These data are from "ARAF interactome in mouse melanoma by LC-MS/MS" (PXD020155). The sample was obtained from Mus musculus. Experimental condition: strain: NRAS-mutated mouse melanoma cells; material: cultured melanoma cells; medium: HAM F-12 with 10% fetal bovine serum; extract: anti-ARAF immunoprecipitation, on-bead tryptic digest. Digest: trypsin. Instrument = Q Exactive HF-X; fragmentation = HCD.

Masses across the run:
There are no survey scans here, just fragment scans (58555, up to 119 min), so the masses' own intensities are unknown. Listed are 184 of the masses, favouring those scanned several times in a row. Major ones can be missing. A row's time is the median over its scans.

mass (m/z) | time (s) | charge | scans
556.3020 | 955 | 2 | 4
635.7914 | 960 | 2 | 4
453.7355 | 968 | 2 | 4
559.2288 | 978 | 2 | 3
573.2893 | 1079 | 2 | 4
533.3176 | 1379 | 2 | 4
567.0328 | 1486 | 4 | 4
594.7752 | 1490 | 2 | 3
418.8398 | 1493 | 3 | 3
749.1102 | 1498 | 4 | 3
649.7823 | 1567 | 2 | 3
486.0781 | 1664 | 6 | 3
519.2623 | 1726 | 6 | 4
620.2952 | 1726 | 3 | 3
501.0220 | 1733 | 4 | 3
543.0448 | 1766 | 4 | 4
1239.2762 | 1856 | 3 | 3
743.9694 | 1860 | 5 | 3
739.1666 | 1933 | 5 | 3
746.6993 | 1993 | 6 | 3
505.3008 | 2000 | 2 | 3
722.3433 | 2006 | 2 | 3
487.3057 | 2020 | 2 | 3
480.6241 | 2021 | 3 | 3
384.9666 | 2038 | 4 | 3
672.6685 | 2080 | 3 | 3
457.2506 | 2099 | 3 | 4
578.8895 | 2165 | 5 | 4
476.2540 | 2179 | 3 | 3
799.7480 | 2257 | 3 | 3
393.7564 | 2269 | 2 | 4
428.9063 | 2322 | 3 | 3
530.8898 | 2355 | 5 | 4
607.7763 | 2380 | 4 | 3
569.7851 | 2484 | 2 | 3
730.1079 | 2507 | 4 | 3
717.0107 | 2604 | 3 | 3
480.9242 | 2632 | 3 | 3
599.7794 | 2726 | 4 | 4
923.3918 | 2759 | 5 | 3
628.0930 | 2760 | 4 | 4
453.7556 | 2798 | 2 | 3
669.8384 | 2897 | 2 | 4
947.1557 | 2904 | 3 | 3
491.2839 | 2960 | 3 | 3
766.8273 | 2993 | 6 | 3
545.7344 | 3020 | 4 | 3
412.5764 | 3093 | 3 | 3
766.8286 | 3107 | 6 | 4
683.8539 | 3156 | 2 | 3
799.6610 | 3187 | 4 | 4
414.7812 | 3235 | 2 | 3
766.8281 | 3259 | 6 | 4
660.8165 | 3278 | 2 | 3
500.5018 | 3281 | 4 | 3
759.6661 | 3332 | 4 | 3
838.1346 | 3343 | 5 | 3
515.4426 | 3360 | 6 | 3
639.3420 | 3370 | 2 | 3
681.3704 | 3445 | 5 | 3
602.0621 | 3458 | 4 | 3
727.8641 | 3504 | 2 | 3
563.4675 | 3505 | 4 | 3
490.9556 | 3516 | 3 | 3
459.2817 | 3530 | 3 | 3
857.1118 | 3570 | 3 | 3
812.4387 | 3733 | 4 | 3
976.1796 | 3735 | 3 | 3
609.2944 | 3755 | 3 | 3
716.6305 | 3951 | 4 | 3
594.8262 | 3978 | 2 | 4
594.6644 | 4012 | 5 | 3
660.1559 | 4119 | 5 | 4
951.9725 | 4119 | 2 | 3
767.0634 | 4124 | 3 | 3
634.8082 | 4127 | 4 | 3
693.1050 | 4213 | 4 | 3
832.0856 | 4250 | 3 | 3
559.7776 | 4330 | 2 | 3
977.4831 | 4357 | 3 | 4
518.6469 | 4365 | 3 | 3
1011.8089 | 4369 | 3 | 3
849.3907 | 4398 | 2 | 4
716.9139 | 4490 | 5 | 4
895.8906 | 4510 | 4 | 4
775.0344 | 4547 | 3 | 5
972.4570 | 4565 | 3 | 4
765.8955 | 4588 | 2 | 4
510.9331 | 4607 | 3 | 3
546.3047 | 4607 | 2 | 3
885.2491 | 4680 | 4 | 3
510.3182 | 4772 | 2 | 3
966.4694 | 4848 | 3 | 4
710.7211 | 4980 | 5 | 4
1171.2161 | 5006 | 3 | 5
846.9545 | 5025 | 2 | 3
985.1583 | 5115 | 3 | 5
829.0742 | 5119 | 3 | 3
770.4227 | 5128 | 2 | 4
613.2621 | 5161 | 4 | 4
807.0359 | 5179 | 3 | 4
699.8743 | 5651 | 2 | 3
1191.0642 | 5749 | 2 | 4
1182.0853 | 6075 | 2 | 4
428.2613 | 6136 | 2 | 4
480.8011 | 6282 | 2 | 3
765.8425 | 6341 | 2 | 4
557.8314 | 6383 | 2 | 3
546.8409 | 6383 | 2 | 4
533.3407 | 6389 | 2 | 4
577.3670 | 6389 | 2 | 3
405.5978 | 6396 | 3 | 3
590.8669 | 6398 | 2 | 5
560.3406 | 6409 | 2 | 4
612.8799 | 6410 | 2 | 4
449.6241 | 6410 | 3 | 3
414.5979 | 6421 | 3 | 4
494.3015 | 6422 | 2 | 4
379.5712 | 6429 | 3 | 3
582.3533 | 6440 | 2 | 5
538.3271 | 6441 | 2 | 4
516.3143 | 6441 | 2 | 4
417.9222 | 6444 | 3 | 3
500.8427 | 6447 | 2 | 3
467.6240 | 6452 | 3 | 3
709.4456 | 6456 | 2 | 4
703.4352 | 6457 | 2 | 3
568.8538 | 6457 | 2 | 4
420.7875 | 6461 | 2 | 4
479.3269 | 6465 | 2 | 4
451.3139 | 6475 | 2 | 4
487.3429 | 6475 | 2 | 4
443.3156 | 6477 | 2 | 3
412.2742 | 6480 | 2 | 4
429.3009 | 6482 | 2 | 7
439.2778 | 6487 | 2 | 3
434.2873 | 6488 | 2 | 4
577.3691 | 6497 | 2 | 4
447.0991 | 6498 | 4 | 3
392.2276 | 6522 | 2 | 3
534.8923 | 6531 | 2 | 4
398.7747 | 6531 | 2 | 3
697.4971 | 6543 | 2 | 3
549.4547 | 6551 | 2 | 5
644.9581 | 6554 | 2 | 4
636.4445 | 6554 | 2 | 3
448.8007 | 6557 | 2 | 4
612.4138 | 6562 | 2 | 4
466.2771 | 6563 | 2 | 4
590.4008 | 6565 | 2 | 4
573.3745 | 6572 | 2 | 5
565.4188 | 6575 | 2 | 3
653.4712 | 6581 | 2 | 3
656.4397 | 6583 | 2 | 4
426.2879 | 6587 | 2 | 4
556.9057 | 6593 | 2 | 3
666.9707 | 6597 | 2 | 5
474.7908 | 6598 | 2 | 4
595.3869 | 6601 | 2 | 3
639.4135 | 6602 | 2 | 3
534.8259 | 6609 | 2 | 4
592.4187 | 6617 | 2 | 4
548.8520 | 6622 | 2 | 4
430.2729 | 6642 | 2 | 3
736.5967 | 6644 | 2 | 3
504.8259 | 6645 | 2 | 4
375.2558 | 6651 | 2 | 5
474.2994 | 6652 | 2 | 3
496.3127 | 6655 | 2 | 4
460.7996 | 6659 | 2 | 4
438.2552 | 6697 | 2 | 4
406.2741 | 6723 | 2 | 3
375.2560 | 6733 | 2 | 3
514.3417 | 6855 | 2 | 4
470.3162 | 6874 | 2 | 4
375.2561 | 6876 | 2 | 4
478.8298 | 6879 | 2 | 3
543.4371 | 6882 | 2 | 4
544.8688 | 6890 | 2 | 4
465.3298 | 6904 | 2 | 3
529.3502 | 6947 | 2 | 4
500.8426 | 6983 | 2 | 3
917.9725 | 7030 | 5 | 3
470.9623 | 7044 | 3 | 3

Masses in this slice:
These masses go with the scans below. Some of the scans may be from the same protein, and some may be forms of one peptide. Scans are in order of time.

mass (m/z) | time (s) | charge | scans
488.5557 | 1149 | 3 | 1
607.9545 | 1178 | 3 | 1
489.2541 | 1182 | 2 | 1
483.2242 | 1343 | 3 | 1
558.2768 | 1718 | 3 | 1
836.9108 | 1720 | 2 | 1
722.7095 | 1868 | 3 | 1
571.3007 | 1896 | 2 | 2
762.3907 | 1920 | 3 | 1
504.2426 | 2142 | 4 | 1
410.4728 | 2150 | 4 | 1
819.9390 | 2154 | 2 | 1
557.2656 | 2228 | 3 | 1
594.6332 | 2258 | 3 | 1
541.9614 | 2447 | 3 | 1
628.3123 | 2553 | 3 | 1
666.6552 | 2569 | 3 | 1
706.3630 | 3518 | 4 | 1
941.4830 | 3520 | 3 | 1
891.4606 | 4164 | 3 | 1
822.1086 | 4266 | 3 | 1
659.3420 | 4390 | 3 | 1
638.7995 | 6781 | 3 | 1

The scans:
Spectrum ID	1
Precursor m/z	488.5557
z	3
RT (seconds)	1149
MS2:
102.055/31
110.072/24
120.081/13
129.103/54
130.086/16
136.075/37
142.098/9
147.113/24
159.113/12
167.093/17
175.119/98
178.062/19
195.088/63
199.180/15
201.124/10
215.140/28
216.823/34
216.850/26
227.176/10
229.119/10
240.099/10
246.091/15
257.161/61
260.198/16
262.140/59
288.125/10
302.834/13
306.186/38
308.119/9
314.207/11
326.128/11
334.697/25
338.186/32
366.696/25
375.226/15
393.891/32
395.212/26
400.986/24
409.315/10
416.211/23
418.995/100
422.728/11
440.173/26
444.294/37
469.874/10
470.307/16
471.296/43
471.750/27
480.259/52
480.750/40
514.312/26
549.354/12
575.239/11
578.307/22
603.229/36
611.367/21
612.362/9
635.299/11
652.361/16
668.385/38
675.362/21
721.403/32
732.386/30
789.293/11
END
Assignment: GHMNYEGPGM[+15.9949]ARK
Confidence in the match: very high, 99%
Close rivals: none
From: Serine/threonine-protein kinase WNK1 (Wnk1, P83741)
What each peak is: y1 = 147.113 | y5 = 578.307 | y6 = 675.362 | y6^2 = 338.186 | y7 = 732.386 | y7^2 = 366.696 | y11^2 = 635.299 | b2 = 195.088 | b3 = 326.128 | b4 = 440.173 | b5 = 603.229 | b7 = 789.293 | y1-18 = 129.103 | y1-17 = 130.086 | y5-64 = 514.312 | y6-64 = 611.367 | y6-64^2 = 306.186 | y7-64 = 668.385 | y7-64^2 = 334.697 | b3-18 = 308.119 | a2 = 167.093 | a5 = 575.239 | E immonium = 102.055 | H immonium = 110.072 | Y immonium = 136.075

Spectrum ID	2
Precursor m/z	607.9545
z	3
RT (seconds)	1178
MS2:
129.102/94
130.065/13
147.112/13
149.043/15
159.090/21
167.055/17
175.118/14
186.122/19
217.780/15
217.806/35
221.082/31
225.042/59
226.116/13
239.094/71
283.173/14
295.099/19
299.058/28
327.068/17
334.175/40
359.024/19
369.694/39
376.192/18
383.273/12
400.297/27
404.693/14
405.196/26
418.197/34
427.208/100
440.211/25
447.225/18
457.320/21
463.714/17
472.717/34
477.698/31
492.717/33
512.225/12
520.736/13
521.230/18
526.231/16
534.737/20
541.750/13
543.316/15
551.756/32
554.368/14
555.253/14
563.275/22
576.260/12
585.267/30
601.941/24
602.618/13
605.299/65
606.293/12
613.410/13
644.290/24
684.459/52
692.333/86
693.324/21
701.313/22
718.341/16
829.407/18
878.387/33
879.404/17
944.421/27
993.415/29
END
Assignment: RTQEEGKDWSGTAGGSR
Confidence in the match: very high, 99%
Close rivals: none
From: Protein PRRC2B (Prrc2b, Q7TPM1)
What each peak is: y1 = 175.118 | y4 = 376.192 | y5 = 447.225 | y7 = 605.299 | y8 = 692.333 | y9 = 878.387 | y10 = 993.415 | b5 = 644.290 | b6 = 701.313 | b7 = 829.407 | b8 = 944.421 | b8^2 = 472.717 | b8-18^2 = 463.714 | parent-18^3 = 601.941 | W immonium = 159.090

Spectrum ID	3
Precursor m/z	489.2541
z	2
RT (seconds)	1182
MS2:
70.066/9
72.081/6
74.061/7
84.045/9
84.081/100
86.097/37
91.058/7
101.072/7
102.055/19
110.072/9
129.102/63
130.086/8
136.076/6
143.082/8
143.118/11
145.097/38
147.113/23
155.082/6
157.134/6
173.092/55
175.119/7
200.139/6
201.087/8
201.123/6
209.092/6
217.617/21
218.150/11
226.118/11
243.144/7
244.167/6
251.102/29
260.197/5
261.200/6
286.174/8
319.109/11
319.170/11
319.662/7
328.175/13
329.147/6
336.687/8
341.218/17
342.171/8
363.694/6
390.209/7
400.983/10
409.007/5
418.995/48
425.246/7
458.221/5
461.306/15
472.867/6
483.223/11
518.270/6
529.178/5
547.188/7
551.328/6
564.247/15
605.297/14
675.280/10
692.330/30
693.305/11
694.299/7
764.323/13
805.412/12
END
Assignment: TALSSQAGSR
Confidence in the match: very high, 99%
Close rivals: none
From: Neuron navigator 1 (Nav1, A0A589P973)
What each peak is: y1 = 175.119 | y3 = 319.170 | y4 = 390.209 | y5 = 518.270 | y6 = 605.297 | y7 = 692.330 | y8 = 805.412 | b2 = 173.092 | b3 = 286.174 | b2-18 = 155.082 | a1 = 74.061 | a2 = 145.097 | Q-17 immonium = 84.045 | L/I immonium = 86.097 | Q immonium = 101.072

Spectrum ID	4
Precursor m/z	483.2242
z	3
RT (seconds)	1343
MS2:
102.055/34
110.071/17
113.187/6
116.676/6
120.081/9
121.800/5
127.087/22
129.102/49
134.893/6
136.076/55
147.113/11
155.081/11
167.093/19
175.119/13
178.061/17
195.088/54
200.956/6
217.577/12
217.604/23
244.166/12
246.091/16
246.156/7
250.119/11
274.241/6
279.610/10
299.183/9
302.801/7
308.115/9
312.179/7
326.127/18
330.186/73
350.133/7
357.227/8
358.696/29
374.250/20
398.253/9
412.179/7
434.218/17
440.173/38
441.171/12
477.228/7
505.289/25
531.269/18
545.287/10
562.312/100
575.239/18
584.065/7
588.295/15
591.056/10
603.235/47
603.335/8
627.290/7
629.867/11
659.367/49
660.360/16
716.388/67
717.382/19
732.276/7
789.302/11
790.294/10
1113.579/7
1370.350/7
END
Against scan 1, the neutral mass is about 15.99 Da lighter. Shared peaks include scan 1's b2, b3, b4, b5, b7 and y1. Moved by the same mass, divided by the ion's charge: that scan's y5 to 562.312, y6 to 659.367, y6^2 to 330.186, y7 to 716.388, y7^2 to 358.696.
Assignment: GHMNYEGPGMARK
Confidence in the match: very high, 99%
Close rivals: none
From: Serine/threonine-protein kinase WNK1 (Wnk1, P83741)
What each peak is: y1 = 147.113 | y3 = 374.250 | y4 = 505.289 | y5 = 562.312 | y6 = 659.367 | y6^2 = 330.186 | y7 = 716.388 | y7^2 = 358.696 | y11^2 = 627.290 | b2 = 195.088 | b3 = 326.127 | b4 = 440.173 | b5 = 603.235 | b6 = 732.276 | b7 = 789.302 | y1-18 = 129.102 | y3-17 = 357.227 | y5-17 = 545.287 | b3-18 = 308.115 | a2 = 167.093 | a4 = 412.179 | a5 = 575.239 | internal GP-28 = 127.087 | internal GP = 155.081 | internal MN = 246.091 | internal YEG = 350.133 | E immonium = 102.055 | H immonium = 110.071 | Y immonium = 136.076

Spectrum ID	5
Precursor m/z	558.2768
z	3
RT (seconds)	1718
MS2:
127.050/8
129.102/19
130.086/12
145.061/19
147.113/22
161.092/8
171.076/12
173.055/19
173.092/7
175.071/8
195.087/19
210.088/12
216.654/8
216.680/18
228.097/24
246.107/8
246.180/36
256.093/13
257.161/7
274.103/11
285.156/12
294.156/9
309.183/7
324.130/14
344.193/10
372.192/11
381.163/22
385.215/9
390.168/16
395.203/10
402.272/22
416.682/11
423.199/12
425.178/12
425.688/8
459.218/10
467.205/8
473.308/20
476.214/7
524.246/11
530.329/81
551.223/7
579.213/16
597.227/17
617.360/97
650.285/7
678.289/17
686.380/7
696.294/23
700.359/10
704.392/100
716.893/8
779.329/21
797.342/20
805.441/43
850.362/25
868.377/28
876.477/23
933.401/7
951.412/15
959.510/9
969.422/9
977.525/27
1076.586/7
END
Assignment: DGTEGHVTATSSGAGVVK
Confidence in the match: very high, 99%
Close rivals: none
From: Serine/threonine-protein kinase WNK1 (Wnk1, P83741)
What each peak is: y1 = 147.113 | y2 = 246.180 | y4 = 402.272 | y5 = 473.308 | y6 = 530.329 | y7 = 617.360 | y7^2 = 309.183 | y8 = 704.392 | y9 = 805.441 | y10 = 876.477 | y11 = 977.525 | y12 = 1076.586 | y15^2 = 700.359 | b2 = 173.055 | b3 = 274.103 | b6 = 597.227 | b7 = 696.294 | b8 = 797.342 | b9 = 868.377 | b10 = 969.422 | y1-18 = 129.102 | y1-17 = 130.086 | y8-18 = 686.380 | y11-18 = 959.510 | b3-18 = 256.093 | b6-18 = 579.213 | b7-18 = 678.289 | b8-18 = 779.329 | b8-18^2 = 390.168 | b9-18 = 850.362 | b9-18^2 = 425.688 | b10-18 = 951.412 | b10-18^2 = 476.214 | a2 = 145.061 | a3 = 246.107 | internal TA = 173.092 | internal SS = 175.071 | internal GH = 195.087 | internal GAGV = 285.156 | internal GHV = 294.156 | internal EGH = 324.130 | internal GHVT = 395.203 | internal EGHV = 423.199 | internal TEGH = 425.178

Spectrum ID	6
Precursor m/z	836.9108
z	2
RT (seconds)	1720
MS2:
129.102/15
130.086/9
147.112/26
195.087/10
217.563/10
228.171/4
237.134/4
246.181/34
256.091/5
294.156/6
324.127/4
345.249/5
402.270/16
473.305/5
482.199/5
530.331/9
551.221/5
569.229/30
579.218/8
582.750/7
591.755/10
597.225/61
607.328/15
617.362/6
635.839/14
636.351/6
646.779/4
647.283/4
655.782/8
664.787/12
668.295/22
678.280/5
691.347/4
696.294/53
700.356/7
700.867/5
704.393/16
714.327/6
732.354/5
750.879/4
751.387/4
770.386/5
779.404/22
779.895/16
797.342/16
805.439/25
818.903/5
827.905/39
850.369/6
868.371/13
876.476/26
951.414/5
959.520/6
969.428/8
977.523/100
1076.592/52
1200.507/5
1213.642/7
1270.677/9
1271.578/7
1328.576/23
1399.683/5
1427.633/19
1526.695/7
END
Same neutral mass as scan 5, at another charge and at about the same time. Shared peaks include that scan's y6, y7, y8, y9, y10, y11, y12 and y15^2.
Assignment: DGTEGHVTATSSGAGVVK
Confidence in the match: very high, 99%
Close rivals: none
From: Serine/threonine-protein kinase WNK1 (Wnk1, P83741)
What each peak is: y1 = 147.112 | y2 = 246.181 | y3 = 345.249 | y4 = 402.270 | y5 = 473.305 | y6 = 530.331 | y7 = 617.362 | y8 = 704.393 | y9 = 805.439 | y10 = 876.476 | y11 = 977.523 | y12 = 1076.592 | y13 = 1213.642 | y13^2 = 607.328 | y14 = 1270.677 | y14^2 = 635.839 | y15^2 = 700.356 | y16^2 = 750.879 | y17^2 = 779.404 | b6 = 597.225 | b7 = 696.294 | b8 = 797.342 | b9 = 868.371 | b10 = 969.428 | b13 = 1200.507 | b15 = 1328.576 | b15^2 = 664.787 | b16 = 1427.633 | b16^2 = 714.327 | b17 = 1526.695 | y1-18 = 129.102 | y1-17 = 130.086 | y2-18 = 228.171 | y11-18 = 959.520 | y15-18^2 = 691.347 | y17-18^2 = 770.386 | b3-18 = 256.091 | b6-18 = 579.218 | b7-18 = 678.280 | b9-18 = 850.369 | b10-18 = 951.414 | b13-18^2 = 591.755 | b15-18^2 = 655.782 | a6 = 569.229 | a7 = 668.295 | parent-18^2 = 827.905 | internal GH = 195.087 | internal HV = 237.134 | internal GHV = 294.156 | internal EGH = 324.127 | y16^2+i = 751.387

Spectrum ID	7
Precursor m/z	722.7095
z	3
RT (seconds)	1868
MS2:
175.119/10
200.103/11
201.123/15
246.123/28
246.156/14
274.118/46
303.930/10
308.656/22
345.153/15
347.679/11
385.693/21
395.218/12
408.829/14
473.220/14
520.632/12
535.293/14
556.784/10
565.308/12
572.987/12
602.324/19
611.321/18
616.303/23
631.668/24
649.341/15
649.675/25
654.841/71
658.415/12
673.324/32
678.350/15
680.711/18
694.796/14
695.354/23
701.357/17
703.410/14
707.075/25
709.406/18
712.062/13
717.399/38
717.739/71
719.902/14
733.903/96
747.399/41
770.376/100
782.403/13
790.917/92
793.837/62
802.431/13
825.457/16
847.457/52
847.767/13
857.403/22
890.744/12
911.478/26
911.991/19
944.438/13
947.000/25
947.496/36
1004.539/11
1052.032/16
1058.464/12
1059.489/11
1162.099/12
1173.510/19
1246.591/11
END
Assignment: SWAQLSGKPVGHEGGLRGSSR
Confidence in the match: high, 90%
Close rivals: none
From: Protein PRRC2B (Prrc2b, Q7TPM1)
What each peak is: y1 = 175.119 | y8^2 = 395.218 | y11^2 = 556.784 | y13^2 = 654.841 | y15^2 = 747.399 | y16^2 = 790.917 | y17^2 = 847.457 | y18^2 = 911.478 | y19^2 = 947.000 | y19^3 = 631.668 | b2 = 274.118 | b3 = 345.153 | b4 = 473.220 | b6 = 673.324 | y16-17^2 = 782.403 | b12-17^2 = 616.303 | a2 = 246.123 | y19^2+i = 947.496
Further peaks fit a co-eluting peptide: GGRPGLSSLPPRGPHHLDNSSPGPGSEAR, 4+, precursor 723.12. Ions: y2 = 246.156 | y8 = 770.376 | b9 = 825.457 | y10 = 944.438 | y12 = 1173.510

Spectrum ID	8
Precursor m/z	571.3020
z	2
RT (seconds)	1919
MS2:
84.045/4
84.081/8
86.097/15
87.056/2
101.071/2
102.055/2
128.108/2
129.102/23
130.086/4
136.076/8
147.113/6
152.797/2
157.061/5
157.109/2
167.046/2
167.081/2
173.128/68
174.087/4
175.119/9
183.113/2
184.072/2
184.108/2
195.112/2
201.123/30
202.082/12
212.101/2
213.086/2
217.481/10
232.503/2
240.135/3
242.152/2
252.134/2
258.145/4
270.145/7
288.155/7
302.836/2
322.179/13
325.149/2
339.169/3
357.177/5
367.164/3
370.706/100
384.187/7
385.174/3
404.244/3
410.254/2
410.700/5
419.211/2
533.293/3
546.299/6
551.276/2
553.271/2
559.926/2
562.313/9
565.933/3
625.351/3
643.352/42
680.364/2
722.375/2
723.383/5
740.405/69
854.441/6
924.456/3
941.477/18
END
Assignment: SISNPPGSNLR
Confidence in the match: very high, 99%
Close rivals: none
From: Serine/threonine-protein kinase WNK1 (Wnk1, P83741)
What each peak is: y1 = 175.119 | y5 = 546.299 | y6 = 643.352 | y6^2 = 322.179 | y7 = 740.405 | y7^2 = 370.706 | y8 = 854.441 | y9 = 941.477 | b2 = 201.123 | b3 = 288.155 | y1-18 = 157.109 | y7-17 = 723.383 | y8-17^2 = 419.211 | y9-17 = 924.456 | b2-18 = 183.113 | b3-18 = 270.145 | b4-18 = 384.187 | b4-17 = 385.174 | a2 = 173.128 | internal SN-28 = 174.087 | internal SN-18 = 184.072 | internal NP-28 = 184.108 | internal PP = 195.112 | internal SN = 202.082 | internal NP = 212.101 | internal PPG = 252.134 | L/I immonium = 86.097 | N immonium = 87.056

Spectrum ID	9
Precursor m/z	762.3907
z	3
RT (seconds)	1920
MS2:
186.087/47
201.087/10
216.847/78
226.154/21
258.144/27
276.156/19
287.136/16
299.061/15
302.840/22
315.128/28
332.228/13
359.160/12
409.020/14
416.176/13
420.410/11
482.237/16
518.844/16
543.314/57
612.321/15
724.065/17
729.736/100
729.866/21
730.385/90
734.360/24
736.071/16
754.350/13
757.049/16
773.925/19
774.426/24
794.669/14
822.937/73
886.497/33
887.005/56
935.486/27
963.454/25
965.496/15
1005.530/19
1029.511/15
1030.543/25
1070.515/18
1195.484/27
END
Assignment: ANETPKPVEKEVPRS[+79.9663]PGIEK
Confidence in the match: moderate, 80%
Close rivals: none
From: Protein PRRC2B (Prrc2b, Q7TPM1), if the peptide is right
What each peak is: y2 = 276.156 | y5 = 543.314 | y8 = 963.454 | y8^2 = 482.237 | y14^2 = 822.937 | y16^2 = 935.486 | b2 = 186.087 | b3 = 315.128 | b4 = 416.176 | b11^2 = 612.321 | y2-18 = 258.144 | y14-98^2 = 773.925 | y16-98^2 = 886.497 | a3 = 287.136 | parent-98^3 = 729.736 | internal PK = 226.154 | y14-98^2+i = 774.426 | y16-98^2+i = 887.005

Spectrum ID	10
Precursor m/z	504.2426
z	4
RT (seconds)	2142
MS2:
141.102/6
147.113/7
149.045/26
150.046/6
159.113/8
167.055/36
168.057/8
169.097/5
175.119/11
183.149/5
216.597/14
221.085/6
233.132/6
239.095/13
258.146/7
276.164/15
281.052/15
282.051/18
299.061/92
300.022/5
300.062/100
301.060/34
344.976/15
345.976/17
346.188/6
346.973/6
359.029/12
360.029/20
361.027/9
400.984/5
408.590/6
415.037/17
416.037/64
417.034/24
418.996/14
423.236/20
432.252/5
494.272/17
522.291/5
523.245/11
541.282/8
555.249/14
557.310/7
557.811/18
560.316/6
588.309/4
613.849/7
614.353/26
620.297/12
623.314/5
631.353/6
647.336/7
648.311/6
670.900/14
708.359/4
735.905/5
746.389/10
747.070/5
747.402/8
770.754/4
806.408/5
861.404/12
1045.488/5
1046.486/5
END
Assignment: MGRFQVSVTM[+15.9949]DDAQKER
Confidence in the match: high, 90%
Close rivals: none
From: Serine/threonine-protein kinase WNK1 (Wnk1, P83741)
What each peak is: y1 = 175.119 | y3 = 432.252 | y4 = 560.316 | y5 = 631.353 | y6 = 746.389 | y7 = 861.404 | y9^2 = 555.249 | y11^2 = 648.311 | b5 = 620.297 | b7 = 806.408 | y9-64 = 1045.488 | y9-64+i = 1046.486

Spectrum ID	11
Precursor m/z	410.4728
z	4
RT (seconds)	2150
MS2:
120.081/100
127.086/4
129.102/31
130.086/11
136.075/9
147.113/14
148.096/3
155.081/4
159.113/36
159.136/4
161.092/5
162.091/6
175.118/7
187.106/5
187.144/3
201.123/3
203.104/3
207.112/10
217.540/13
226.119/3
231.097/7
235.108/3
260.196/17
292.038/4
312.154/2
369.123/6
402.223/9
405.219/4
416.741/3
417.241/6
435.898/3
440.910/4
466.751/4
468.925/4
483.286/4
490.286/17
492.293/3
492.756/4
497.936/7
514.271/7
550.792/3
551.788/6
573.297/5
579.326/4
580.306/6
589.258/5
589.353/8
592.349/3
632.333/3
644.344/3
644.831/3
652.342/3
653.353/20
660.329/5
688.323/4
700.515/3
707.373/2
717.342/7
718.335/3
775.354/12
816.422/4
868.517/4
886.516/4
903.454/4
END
Assignment: FSVSRTEDKVTELK
Confidence in the match: very high, 99%
Close rivals: none
From: Serine/threonine-protein kinase WNK1 (Wnk1, P83741)
What each peak is: y1 = 147.113 | y2 = 260.196 | y4 = 490.286 | y5 = 589.353 | y7^2 = 416.741 | y11^2 = 653.353 | y11^3 = 435.898 | y12^3 = 468.925 | y13^3 = 497.936 | b2 = 235.108 | y1-18 = 129.102 | y1-17 = 130.086 | y11-18^2 = 644.344 | y11-17^2 = 644.831 | a2 = 207.112 | internal SV-28 = 159.113 | internal SV = 187.106 | internal VT = 201.123 | internal TE-28 = 203.104 | internal TE = 231.097 | F immonium = 120.081

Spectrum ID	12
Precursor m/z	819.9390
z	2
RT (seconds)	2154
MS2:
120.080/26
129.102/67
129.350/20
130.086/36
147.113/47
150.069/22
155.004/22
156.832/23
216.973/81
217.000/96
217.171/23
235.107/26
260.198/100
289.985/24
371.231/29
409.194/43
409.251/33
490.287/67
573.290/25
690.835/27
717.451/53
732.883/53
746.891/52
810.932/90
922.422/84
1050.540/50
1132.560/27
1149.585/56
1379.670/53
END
The same neutral mass as scan 11, at another charge and at about the same time. Recurring here: that scan's b2, y1, y2 and y4.
Assignment: FSVSRTEDKVTELK
Confidence in the match: high, 90%
Close rivals: none
From: Serine/threonine-protein kinase WNK1 (Wnk1, P83741)
What each peak is: y1 = 147.113 | y2 = 260.198 | y4 = 490.287 | y6 = 717.451 | b2 = 235.107 | b8 = 922.422 | b9 = 1050.540 | b10 = 1149.585 | b12 = 1379.670 | b13^2 = 746.891 | y1-18 = 129.102 | y1-17 = 130.086 | y3-18 = 371.231 | b10-17 = 1132.560 | parent-18^2 = 810.932 | F immonium = 120.080

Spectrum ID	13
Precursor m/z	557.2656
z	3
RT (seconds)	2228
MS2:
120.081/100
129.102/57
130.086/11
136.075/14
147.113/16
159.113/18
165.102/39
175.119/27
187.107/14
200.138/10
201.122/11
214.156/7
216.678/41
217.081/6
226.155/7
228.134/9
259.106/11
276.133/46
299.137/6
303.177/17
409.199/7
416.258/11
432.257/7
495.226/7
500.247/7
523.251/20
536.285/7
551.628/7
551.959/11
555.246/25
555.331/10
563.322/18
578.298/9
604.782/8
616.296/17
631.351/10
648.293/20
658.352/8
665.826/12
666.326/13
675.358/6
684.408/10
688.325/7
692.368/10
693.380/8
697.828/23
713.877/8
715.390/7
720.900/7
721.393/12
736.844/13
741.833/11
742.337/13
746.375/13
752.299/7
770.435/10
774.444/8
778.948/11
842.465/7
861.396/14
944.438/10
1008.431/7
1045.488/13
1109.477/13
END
Compared with scan 10, this peptide measures about 344.17 Da lighter. Recurring here: that scan's y1, y3, y5, y6, y7 and y9^2. Shifted by that mass: scan 10's b5 to 276.133 (b2 here).
Assignment: FQVSVTM[+15.9949]DDAQKER
Confidence in the match: very high, 99%
Close rivals: none
From: Serine/threonine-protein kinase WNK1 (Wnk1, P83741)
What each peak is: y1 = 175.119 | y3 = 432.257 | y5 = 631.351 | y6 = 746.375 | y7 = 861.396 | y8 = 1008.431 | y9 = 1109.477 | y9^2 = 555.246 | y10^2 = 604.782 | y11^2 = 648.293 | y12^2 = 697.828 | b2 = 276.133 | y8-64 = 944.438 | y9-64 = 1045.488 | y11-64^2 = 616.296 | y12-64^2 = 665.826 | b2-17 = 259.106 | F immonium = 120.081 | y12-64^2+i = 666.326

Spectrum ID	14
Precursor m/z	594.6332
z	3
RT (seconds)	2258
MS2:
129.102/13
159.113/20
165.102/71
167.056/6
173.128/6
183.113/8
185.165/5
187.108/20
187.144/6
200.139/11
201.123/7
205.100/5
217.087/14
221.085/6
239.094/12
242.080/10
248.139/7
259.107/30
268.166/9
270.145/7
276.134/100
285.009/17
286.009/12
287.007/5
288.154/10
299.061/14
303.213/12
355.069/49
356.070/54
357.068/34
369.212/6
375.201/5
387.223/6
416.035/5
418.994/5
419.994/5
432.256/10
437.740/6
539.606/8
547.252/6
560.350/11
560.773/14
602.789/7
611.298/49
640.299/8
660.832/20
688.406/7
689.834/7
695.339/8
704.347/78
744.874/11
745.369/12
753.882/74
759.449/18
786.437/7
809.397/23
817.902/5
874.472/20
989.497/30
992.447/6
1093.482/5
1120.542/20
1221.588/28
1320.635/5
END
Compared with scan 13, the neutral mass is about 112.10 Da heavier. The peaks in common include scan 13's b2. Shifted by that mass, divided by the ion's charge: scan 13's y8 to 1120.542 (y9 here), y9 to 1221.588 (y10 here), y9^2 to 611.298 (y10^2 here), y10^2 to 660.832 (y11^2 here), y11^2 to 704.347 (y12^2 here).
Assignment: FQVSVTMDDAQKERK
Confidence in the match: very high, 99%
Close rivals: none
From: Serine/threonine-protein kinase WNK1 (Wnk1, P83741)
What each peak is: y2 = 303.213 | y3 = 432.256 | y4 = 560.350 | y5 = 688.406 | y6 = 759.449 | y7 = 874.472 | y7^2 = 437.740 | y8 = 989.497 | y9 = 1120.542 | y9^2 = 560.773 | y10 = 1221.588 | y10^2 = 611.298 | y11^2 = 660.832 | y12^2 = 704.347 | y13^2 = 753.882 | b2 = 276.134 | b3 = 375.201 | y1-18 = 129.102 | y10-17^2 = 602.789 | y12-18^2 = 695.339 | y13-18^2 = 744.874 | y13-17^2 = 745.369 | b2-17 = 259.107 | a2 = 248.139 | internal VS-28 = 159.113 | internal VT-28 = 173.128 | internal VT-18 = 183.113 | internal VS = 187.108 | internal VT = 201.123 | internal SVT-18 = 270.145 | internal SVT = 288.154 | internal VSVT = 387.223

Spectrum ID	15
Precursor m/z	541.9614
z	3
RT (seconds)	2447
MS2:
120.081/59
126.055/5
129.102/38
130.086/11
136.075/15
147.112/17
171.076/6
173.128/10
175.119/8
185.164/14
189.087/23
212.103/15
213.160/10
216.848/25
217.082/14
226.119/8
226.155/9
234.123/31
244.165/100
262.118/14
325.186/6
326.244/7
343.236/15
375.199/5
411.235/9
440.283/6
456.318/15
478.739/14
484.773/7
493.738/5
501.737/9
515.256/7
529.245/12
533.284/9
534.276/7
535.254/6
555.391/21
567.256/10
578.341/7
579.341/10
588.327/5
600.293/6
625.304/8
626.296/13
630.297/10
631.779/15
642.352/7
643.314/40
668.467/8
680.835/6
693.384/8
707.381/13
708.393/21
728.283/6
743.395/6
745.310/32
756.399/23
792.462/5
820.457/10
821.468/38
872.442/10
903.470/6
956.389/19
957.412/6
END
Assignment: SENKGNDPNIVIVPK
Confidence in the match: very high, 99%
Close rivals: none
From: Protein PRRC2B (Prrc2b, Q7TPM1)
What each peak is: y1 = 147.112 | y2 = 244.165 | y3 = 343.236 | y4 = 456.318 | y5 = 555.391 | y6 = 668.467 | y8^2 = 440.283 | b2 = 217.082 | b7 = 745.310 | b9 = 956.389 | b10^2 = 535.254 | y1-18 = 129.102 | y1-17 = 130.086 | y2-18 = 226.155 | b7-17 = 728.283 | a2 = 189.087 | internal PNI = 325.186 | internal IVI = 326.244
Further peaks fit a co-eluting peptide: RKPM[+15.9949]SQEEMEFIQRGGPE, 4+, precursor 542.01. Ions: y5 = 515.256 | y6 = 643.314 | y7 = 756.399 | y8 = 903.470

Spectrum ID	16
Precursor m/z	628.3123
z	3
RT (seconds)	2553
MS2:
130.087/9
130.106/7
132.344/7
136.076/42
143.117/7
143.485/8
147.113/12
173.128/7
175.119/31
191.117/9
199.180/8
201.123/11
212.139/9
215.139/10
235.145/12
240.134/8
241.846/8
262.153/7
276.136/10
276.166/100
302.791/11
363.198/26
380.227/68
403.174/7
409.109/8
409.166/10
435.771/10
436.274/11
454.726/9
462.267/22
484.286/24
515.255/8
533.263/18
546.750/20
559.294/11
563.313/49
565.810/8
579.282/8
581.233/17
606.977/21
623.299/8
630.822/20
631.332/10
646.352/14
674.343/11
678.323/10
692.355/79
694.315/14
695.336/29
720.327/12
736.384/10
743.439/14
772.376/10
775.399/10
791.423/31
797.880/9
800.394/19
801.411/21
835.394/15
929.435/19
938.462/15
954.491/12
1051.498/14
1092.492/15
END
Assignment: YEHKEIEYVETVTSR
Confidence in the match: very high, 99%
Close rivals: none
From: BAR/IMD domain-containing adapter protein 2-like 1 (Baiap2l1, Q9DBJ3)
What each peak is: y1 = 175.119 | y2 = 262.153 | y3 = 363.198 | y4 = 462.267 | y5 = 563.313 | y6 = 692.355 | y7 = 791.423 | y8 = 954.491 | b6 = 800.394 | b7 = 929.435 | b8 = 1092.492 | b8^2 = 546.750 | y6-18 = 674.343 | y9-18^2 = 533.263 | Y immonium = 136.076

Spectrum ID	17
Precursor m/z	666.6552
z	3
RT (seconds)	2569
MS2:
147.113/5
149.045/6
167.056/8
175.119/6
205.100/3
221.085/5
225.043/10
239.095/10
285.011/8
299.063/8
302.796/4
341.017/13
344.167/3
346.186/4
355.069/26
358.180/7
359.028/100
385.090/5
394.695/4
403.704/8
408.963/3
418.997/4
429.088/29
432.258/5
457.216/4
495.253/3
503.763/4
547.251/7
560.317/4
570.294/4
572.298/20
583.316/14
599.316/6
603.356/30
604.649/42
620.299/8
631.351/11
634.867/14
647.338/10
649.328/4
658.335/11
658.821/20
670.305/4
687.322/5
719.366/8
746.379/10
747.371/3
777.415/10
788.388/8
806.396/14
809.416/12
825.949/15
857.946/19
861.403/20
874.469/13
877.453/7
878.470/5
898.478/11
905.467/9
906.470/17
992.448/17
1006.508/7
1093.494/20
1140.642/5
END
Compared with scan 10, the neutral mass is about 16.00 Da lighter. The peaks in common include that scan's b5, b7, y1, y3, y4, y5, y6 and y7. Moved by the same mass, divided by the ion's charge: that scan's y9^2 to 547.251.
Assignment: MGRFQVSVTMDDAQKER
Confidence in the match: very high, 99%
Close rivals: none
From: Serine/threonine-protein kinase WNK1 (Wnk1, P83741)
What each peak is: y1 = 175.119 | y3 = 432.258 | y4 = 560.317 | y5 = 631.351 | y6 = 746.379 | y7 = 861.403 | y8 = 992.448 | y9 = 1093.494 | y9^2 = 547.251 | b5 = 620.299 | b6 = 719.366 | b7 = 806.396 | b7^2 = 403.704 | b8 = 905.467 | b9 = 1006.508 | b9^2 = 503.763 | b7-18 = 788.388 | b7-18^2 = 394.695 | b9-17^2 = 495.253

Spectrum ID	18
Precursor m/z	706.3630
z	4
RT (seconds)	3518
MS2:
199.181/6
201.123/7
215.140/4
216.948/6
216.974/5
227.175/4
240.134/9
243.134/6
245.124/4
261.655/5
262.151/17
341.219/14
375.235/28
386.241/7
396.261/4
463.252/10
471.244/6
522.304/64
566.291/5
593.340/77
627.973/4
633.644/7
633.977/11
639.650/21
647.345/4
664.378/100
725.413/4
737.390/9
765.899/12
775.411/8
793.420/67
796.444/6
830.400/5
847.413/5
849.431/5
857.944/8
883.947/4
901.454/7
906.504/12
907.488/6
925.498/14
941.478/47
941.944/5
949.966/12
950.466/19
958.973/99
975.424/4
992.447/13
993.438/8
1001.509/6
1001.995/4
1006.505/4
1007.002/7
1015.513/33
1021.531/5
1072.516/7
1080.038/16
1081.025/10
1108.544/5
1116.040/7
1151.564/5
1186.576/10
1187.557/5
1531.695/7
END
Assignment: KEKPELAEPSHLNGPSSDLEAAFLSR
Confidence in the match: very high, 99%
Close rivals: none
From: Serine/threonine-protein kinase WNK1 (Wnk1, P83741)
What each peak is: y2 = 262.151 | y3 = 375.235 | y4 = 522.304 | y4^2 = 261.655 | y5 = 593.340 | y6 = 664.378 | y7 = 793.420 | y8 = 906.504 | y9 = 1021.531 | b3 = 386.241 | b6 = 725.413 | b8 = 925.498 | b8^2 = 463.252 | b13^2 = 737.390 | b14^2 = 765.899 | b16^2 = 857.944 | b17^2 = 901.454 | b18^2 = 958.973 | b18^3 = 639.650 | b19^2 = 1015.513 | b20^2 = 1080.038 | y2-17 = 245.124 | y6-17 = 647.345 | y7-18 = 775.411 | b2-18 = 240.134 | b8-18 = 907.488 | b16-17^2 = 849.431 | b18-18^2 = 949.966 | b18-17^2 = 950.466 | b19-18^2 = 1006.505 | b19-17^2 = 1007.002 | parent^3 = 941.478 | internal LS = 201.123 | internal EL-28 = 215.140 | internal EL = 243.134

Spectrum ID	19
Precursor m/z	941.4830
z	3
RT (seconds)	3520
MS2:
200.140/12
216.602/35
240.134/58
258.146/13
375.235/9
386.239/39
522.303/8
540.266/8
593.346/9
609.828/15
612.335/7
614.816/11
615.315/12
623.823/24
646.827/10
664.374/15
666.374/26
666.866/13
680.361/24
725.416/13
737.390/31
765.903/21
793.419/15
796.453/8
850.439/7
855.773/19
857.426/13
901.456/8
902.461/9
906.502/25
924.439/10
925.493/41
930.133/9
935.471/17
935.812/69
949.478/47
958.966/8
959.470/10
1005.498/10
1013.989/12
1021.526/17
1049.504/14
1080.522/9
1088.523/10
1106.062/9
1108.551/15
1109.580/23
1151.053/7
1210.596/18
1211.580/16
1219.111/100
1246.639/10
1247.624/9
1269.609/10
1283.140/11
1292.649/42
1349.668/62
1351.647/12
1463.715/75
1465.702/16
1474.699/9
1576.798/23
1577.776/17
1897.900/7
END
Same neutral mass as scan 18, in a different charge state and at about the same time. Shared peaks include scan 18's b18^2, y3, y4, y5, y6, y7, y8 and y9.
Assignment: KEKPELAEPSHLNGPSSDLEAAFLSR
Confidence in the match: very high, 99%
Close rivals: none
From: Serine/threonine-protein kinase WNK1 (Wnk1, P83741)
What each peak is: y3 = 375.235 | y4 = 522.303 | y5 = 593.346 | y6 = 664.374 | y7 = 793.419 | y8 = 906.502 | y9 = 1021.526 | y10 = 1108.551 | y12 = 1292.649 | y12^2 = 646.827 | y13 = 1349.668 | y14 = 1463.715 | y15 = 1576.798 | y16^2 = 857.426 | y18^2 = 949.478 | y19^2 = 1013.989 | y20^2 = 1049.504 | y21^2 = 1106.062 | y23^2 = 1219.111 | y24^2 = 1283.140 | y24^3 = 855.773 | b2 = 258.146 | b3 = 386.239 | b5 = 612.335 | b6 = 725.416 | b7 = 796.453 | b8 = 925.493 | b10 = 1109.580 | b11 = 1246.639 | b11^2 = 623.823 | b12^2 = 680.361 | b13^2 = 737.390 | b14^2 = 765.903 | b17^2 = 901.456 | b18^2 = 958.966 | b22^2 = 1151.053 | y19-17^2 = 1005.498 | y23-17^2 = 1210.596 | b2-18 = 240.134 | b11-18^2 = 614.816 | b11-17^2 = 615.315 | parent-18^3 = 935.471 | parent-17^3 = 935.812 | internal PELAE = 540.266 | b18^2+i = 959.470

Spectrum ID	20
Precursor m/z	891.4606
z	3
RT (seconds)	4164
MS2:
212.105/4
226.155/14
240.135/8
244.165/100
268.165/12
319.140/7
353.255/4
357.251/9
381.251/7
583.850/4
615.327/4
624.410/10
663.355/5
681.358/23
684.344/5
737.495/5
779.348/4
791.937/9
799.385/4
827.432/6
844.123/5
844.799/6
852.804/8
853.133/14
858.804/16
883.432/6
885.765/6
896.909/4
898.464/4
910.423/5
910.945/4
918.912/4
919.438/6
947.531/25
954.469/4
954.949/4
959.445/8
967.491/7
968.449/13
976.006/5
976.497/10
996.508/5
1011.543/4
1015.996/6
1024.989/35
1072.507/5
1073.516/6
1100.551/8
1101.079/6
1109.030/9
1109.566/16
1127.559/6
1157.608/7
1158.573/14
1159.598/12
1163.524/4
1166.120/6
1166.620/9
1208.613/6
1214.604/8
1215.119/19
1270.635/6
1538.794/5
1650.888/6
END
Assignment: KEGPVTS[+79.9663]PPFRDSEQTVIPAVIPK
Confidence in the match: moderate, 80%
Close rivals: KEGPVT[+79.9663]SPPFRDSEQTVIPAVIPK (very low, 5%)
From: Serine/threonine-protein kinase WNK1 (Wnk1, P83741)
What each peak is (best match): y2 = 244.165 | y3 = 357.251 | y6 = 624.410 | y7 = 737.495 | y17^2 = 947.531 | b16^2 = 918.912 | b17^2 = 968.449 | b18^2 = 1024.989 | b19^2 = 1073.516 | b20^2 = 1109.030 | b21^2 = 1158.573 | b22^2 = 1215.119 | y2-18 = 226.155 | b2-18 = 240.135 | b7-98 = 681.358 | b17-18^2 = 959.445 | b18-98^2 = 976.006 | b18-18^2 = 1015.996 | b21-98^2 = 1109.566 | b22-98^2 = 1166.120 | parent-98^3 = 858.804 | internal PAV = 268.165 | internal VIPA = 381.251 | b22-98^2+i = 1166.620

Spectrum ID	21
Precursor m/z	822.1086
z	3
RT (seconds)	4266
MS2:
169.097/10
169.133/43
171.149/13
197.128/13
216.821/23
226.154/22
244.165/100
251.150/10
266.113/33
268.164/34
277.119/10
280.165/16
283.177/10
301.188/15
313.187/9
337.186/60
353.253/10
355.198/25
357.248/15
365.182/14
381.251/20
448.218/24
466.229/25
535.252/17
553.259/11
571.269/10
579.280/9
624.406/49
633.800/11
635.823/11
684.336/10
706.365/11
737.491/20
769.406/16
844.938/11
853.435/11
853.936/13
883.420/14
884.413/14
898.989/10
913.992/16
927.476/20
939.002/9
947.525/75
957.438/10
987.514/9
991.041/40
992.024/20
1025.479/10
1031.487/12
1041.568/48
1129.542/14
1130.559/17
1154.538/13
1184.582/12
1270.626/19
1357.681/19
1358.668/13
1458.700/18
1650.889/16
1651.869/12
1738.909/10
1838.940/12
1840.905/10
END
Assignment: EGPVTSPPFRDSEQTVIPAVIPK
Confidence in the match: high, 90%
Close rivals: none
From: Serine/threonine-protein kinase WNK1 (Wnk1, P83741)
What each peak is: y2 = 244.165 | y3 = 357.248 | y6 = 624.406 | y7 = 737.491 | y16^2 = 898.989 | y17^2 = 947.525 | y18^2 = 991.041 | y19^2 = 1041.568 | b6 = 571.269 | b17 = 1840.905 | y2-18 = 226.154 | y17-17^2 = 939.002 | b3-18 = 266.113 | b4-18 = 365.182 | b5-18 = 466.229 | b6-18 = 553.259 | internal PAV = 268.164 | internal GPVT = 355.198 | internal VIPA = 381.251

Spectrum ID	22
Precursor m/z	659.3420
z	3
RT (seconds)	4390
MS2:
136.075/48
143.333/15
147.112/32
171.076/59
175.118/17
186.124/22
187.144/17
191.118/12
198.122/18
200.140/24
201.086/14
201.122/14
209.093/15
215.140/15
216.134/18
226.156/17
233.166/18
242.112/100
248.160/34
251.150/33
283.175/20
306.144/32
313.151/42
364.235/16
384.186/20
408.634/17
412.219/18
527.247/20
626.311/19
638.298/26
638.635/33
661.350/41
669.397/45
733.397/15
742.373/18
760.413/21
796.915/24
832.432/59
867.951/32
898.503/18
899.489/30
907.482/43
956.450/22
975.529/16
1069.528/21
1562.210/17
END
Assignment: [+42.0106]-GAAAAEADRTLFVGNLETK
Confidence in the match: very high, 99%
Close rivals: none
From: RNA-binding protein 7 (Rbm7, Q9CQT2)
What each peak is: y1 = 147.112 | y2 = 248.160 | y6 = 661.350 | y7 = 760.413 | y8 = 907.482 | y14^2 = 796.915 | y15^2 = 832.432 | y16^2 = 867.951 | b2 = 171.076 | b3 = 242.112 | b4 = 313.151 | b5 = 384.186 | b10 = 956.450 | b11 = 1069.528 | internal TL-28 = 187.144 | internal AE = 201.086 | internal TL = 215.140

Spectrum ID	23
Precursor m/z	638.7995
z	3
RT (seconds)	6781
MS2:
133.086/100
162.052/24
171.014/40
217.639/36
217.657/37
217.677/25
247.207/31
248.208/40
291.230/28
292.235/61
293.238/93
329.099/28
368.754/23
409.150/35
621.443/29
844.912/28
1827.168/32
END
Assignment: none found

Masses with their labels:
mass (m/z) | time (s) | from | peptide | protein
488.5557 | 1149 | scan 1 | GHMNYEGPGM[+15.9949]ARK | Wnk1
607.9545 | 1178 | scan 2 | RTQEEGKDWSGTAGGSR | Prrc2b
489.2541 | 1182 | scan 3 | TALSSQAGSR | Nav1
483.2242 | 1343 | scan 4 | GHMNYEGPGMARK | Wnk1
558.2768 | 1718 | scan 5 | DGTEGHVTATSSGAGVVK | Wnk1
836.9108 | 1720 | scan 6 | DGTEGHVTATSSGAGVVK | Wnk1
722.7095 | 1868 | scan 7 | SWAQLSGKPVGHEGGLRGSSR | Prrc2b
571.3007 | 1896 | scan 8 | SISNPPGSNLR | Wnk1
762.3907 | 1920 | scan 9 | ANETPKPVEKEVPRS[+79.9663]PGIEK (uncertain) | Prrc2b, if the peptide is right
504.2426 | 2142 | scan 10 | MGRFQVSVTM[+15.9949]DDAQKER | Wnk1
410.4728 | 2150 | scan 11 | FSVSRTEDKVTELK | Wnk1
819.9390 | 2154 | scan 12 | FSVSRTEDKVTELK | Wnk1
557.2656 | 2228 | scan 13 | FQVSVTM[+15.9949]DDAQKER | Wnk1
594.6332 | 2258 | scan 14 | FQVSVTMDDAQKERK | Wnk1
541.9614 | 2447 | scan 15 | SENKGNDPNIVIVPK | Prrc2b
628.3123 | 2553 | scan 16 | YEHKEIEYVETVTSR | Baiap2l1
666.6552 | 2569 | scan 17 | MGRFQVSVTMDDAQKER | Wnk1
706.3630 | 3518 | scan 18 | KEKPELAEPSHLNGPSSDLEAAFLSR | Wnk1
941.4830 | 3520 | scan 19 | KEKPELAEPSHLNGPSSDLEAAFLSR | Wnk1
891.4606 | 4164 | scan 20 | KEGPVTS[+79.9663]PPFRDSEQTVIPAVIPK (site uncertain) | Wnk1
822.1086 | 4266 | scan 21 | EGPVTSPPFRDSEQTVIPAVIPK | Wnk1
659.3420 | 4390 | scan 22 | [+42.0106]-GAAAAEADRTLFVGNLETK | Rbm7
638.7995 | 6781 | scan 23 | unknown | -

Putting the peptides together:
- Scans 1, 4, 5, 6, 8, 10, 11, 12, 13, 14, 17, 18, 19, 20 and 21: 10 peptides of Serine/threonine-protein kinase WNK1 (Wnk1, P83741). These scans cover residues 1834-1869, 1953-2016, 2267-2279 and 2365-2375 of its 2377 residues.
- Scans 2, 7 and 15: 3 peptides of Protein PRRC2B (Prrc2b, Q7TPM1). These scans cover residues 68-82, 143-163 and 426-442 of its 1486 residues. Scan 9 may belong here too.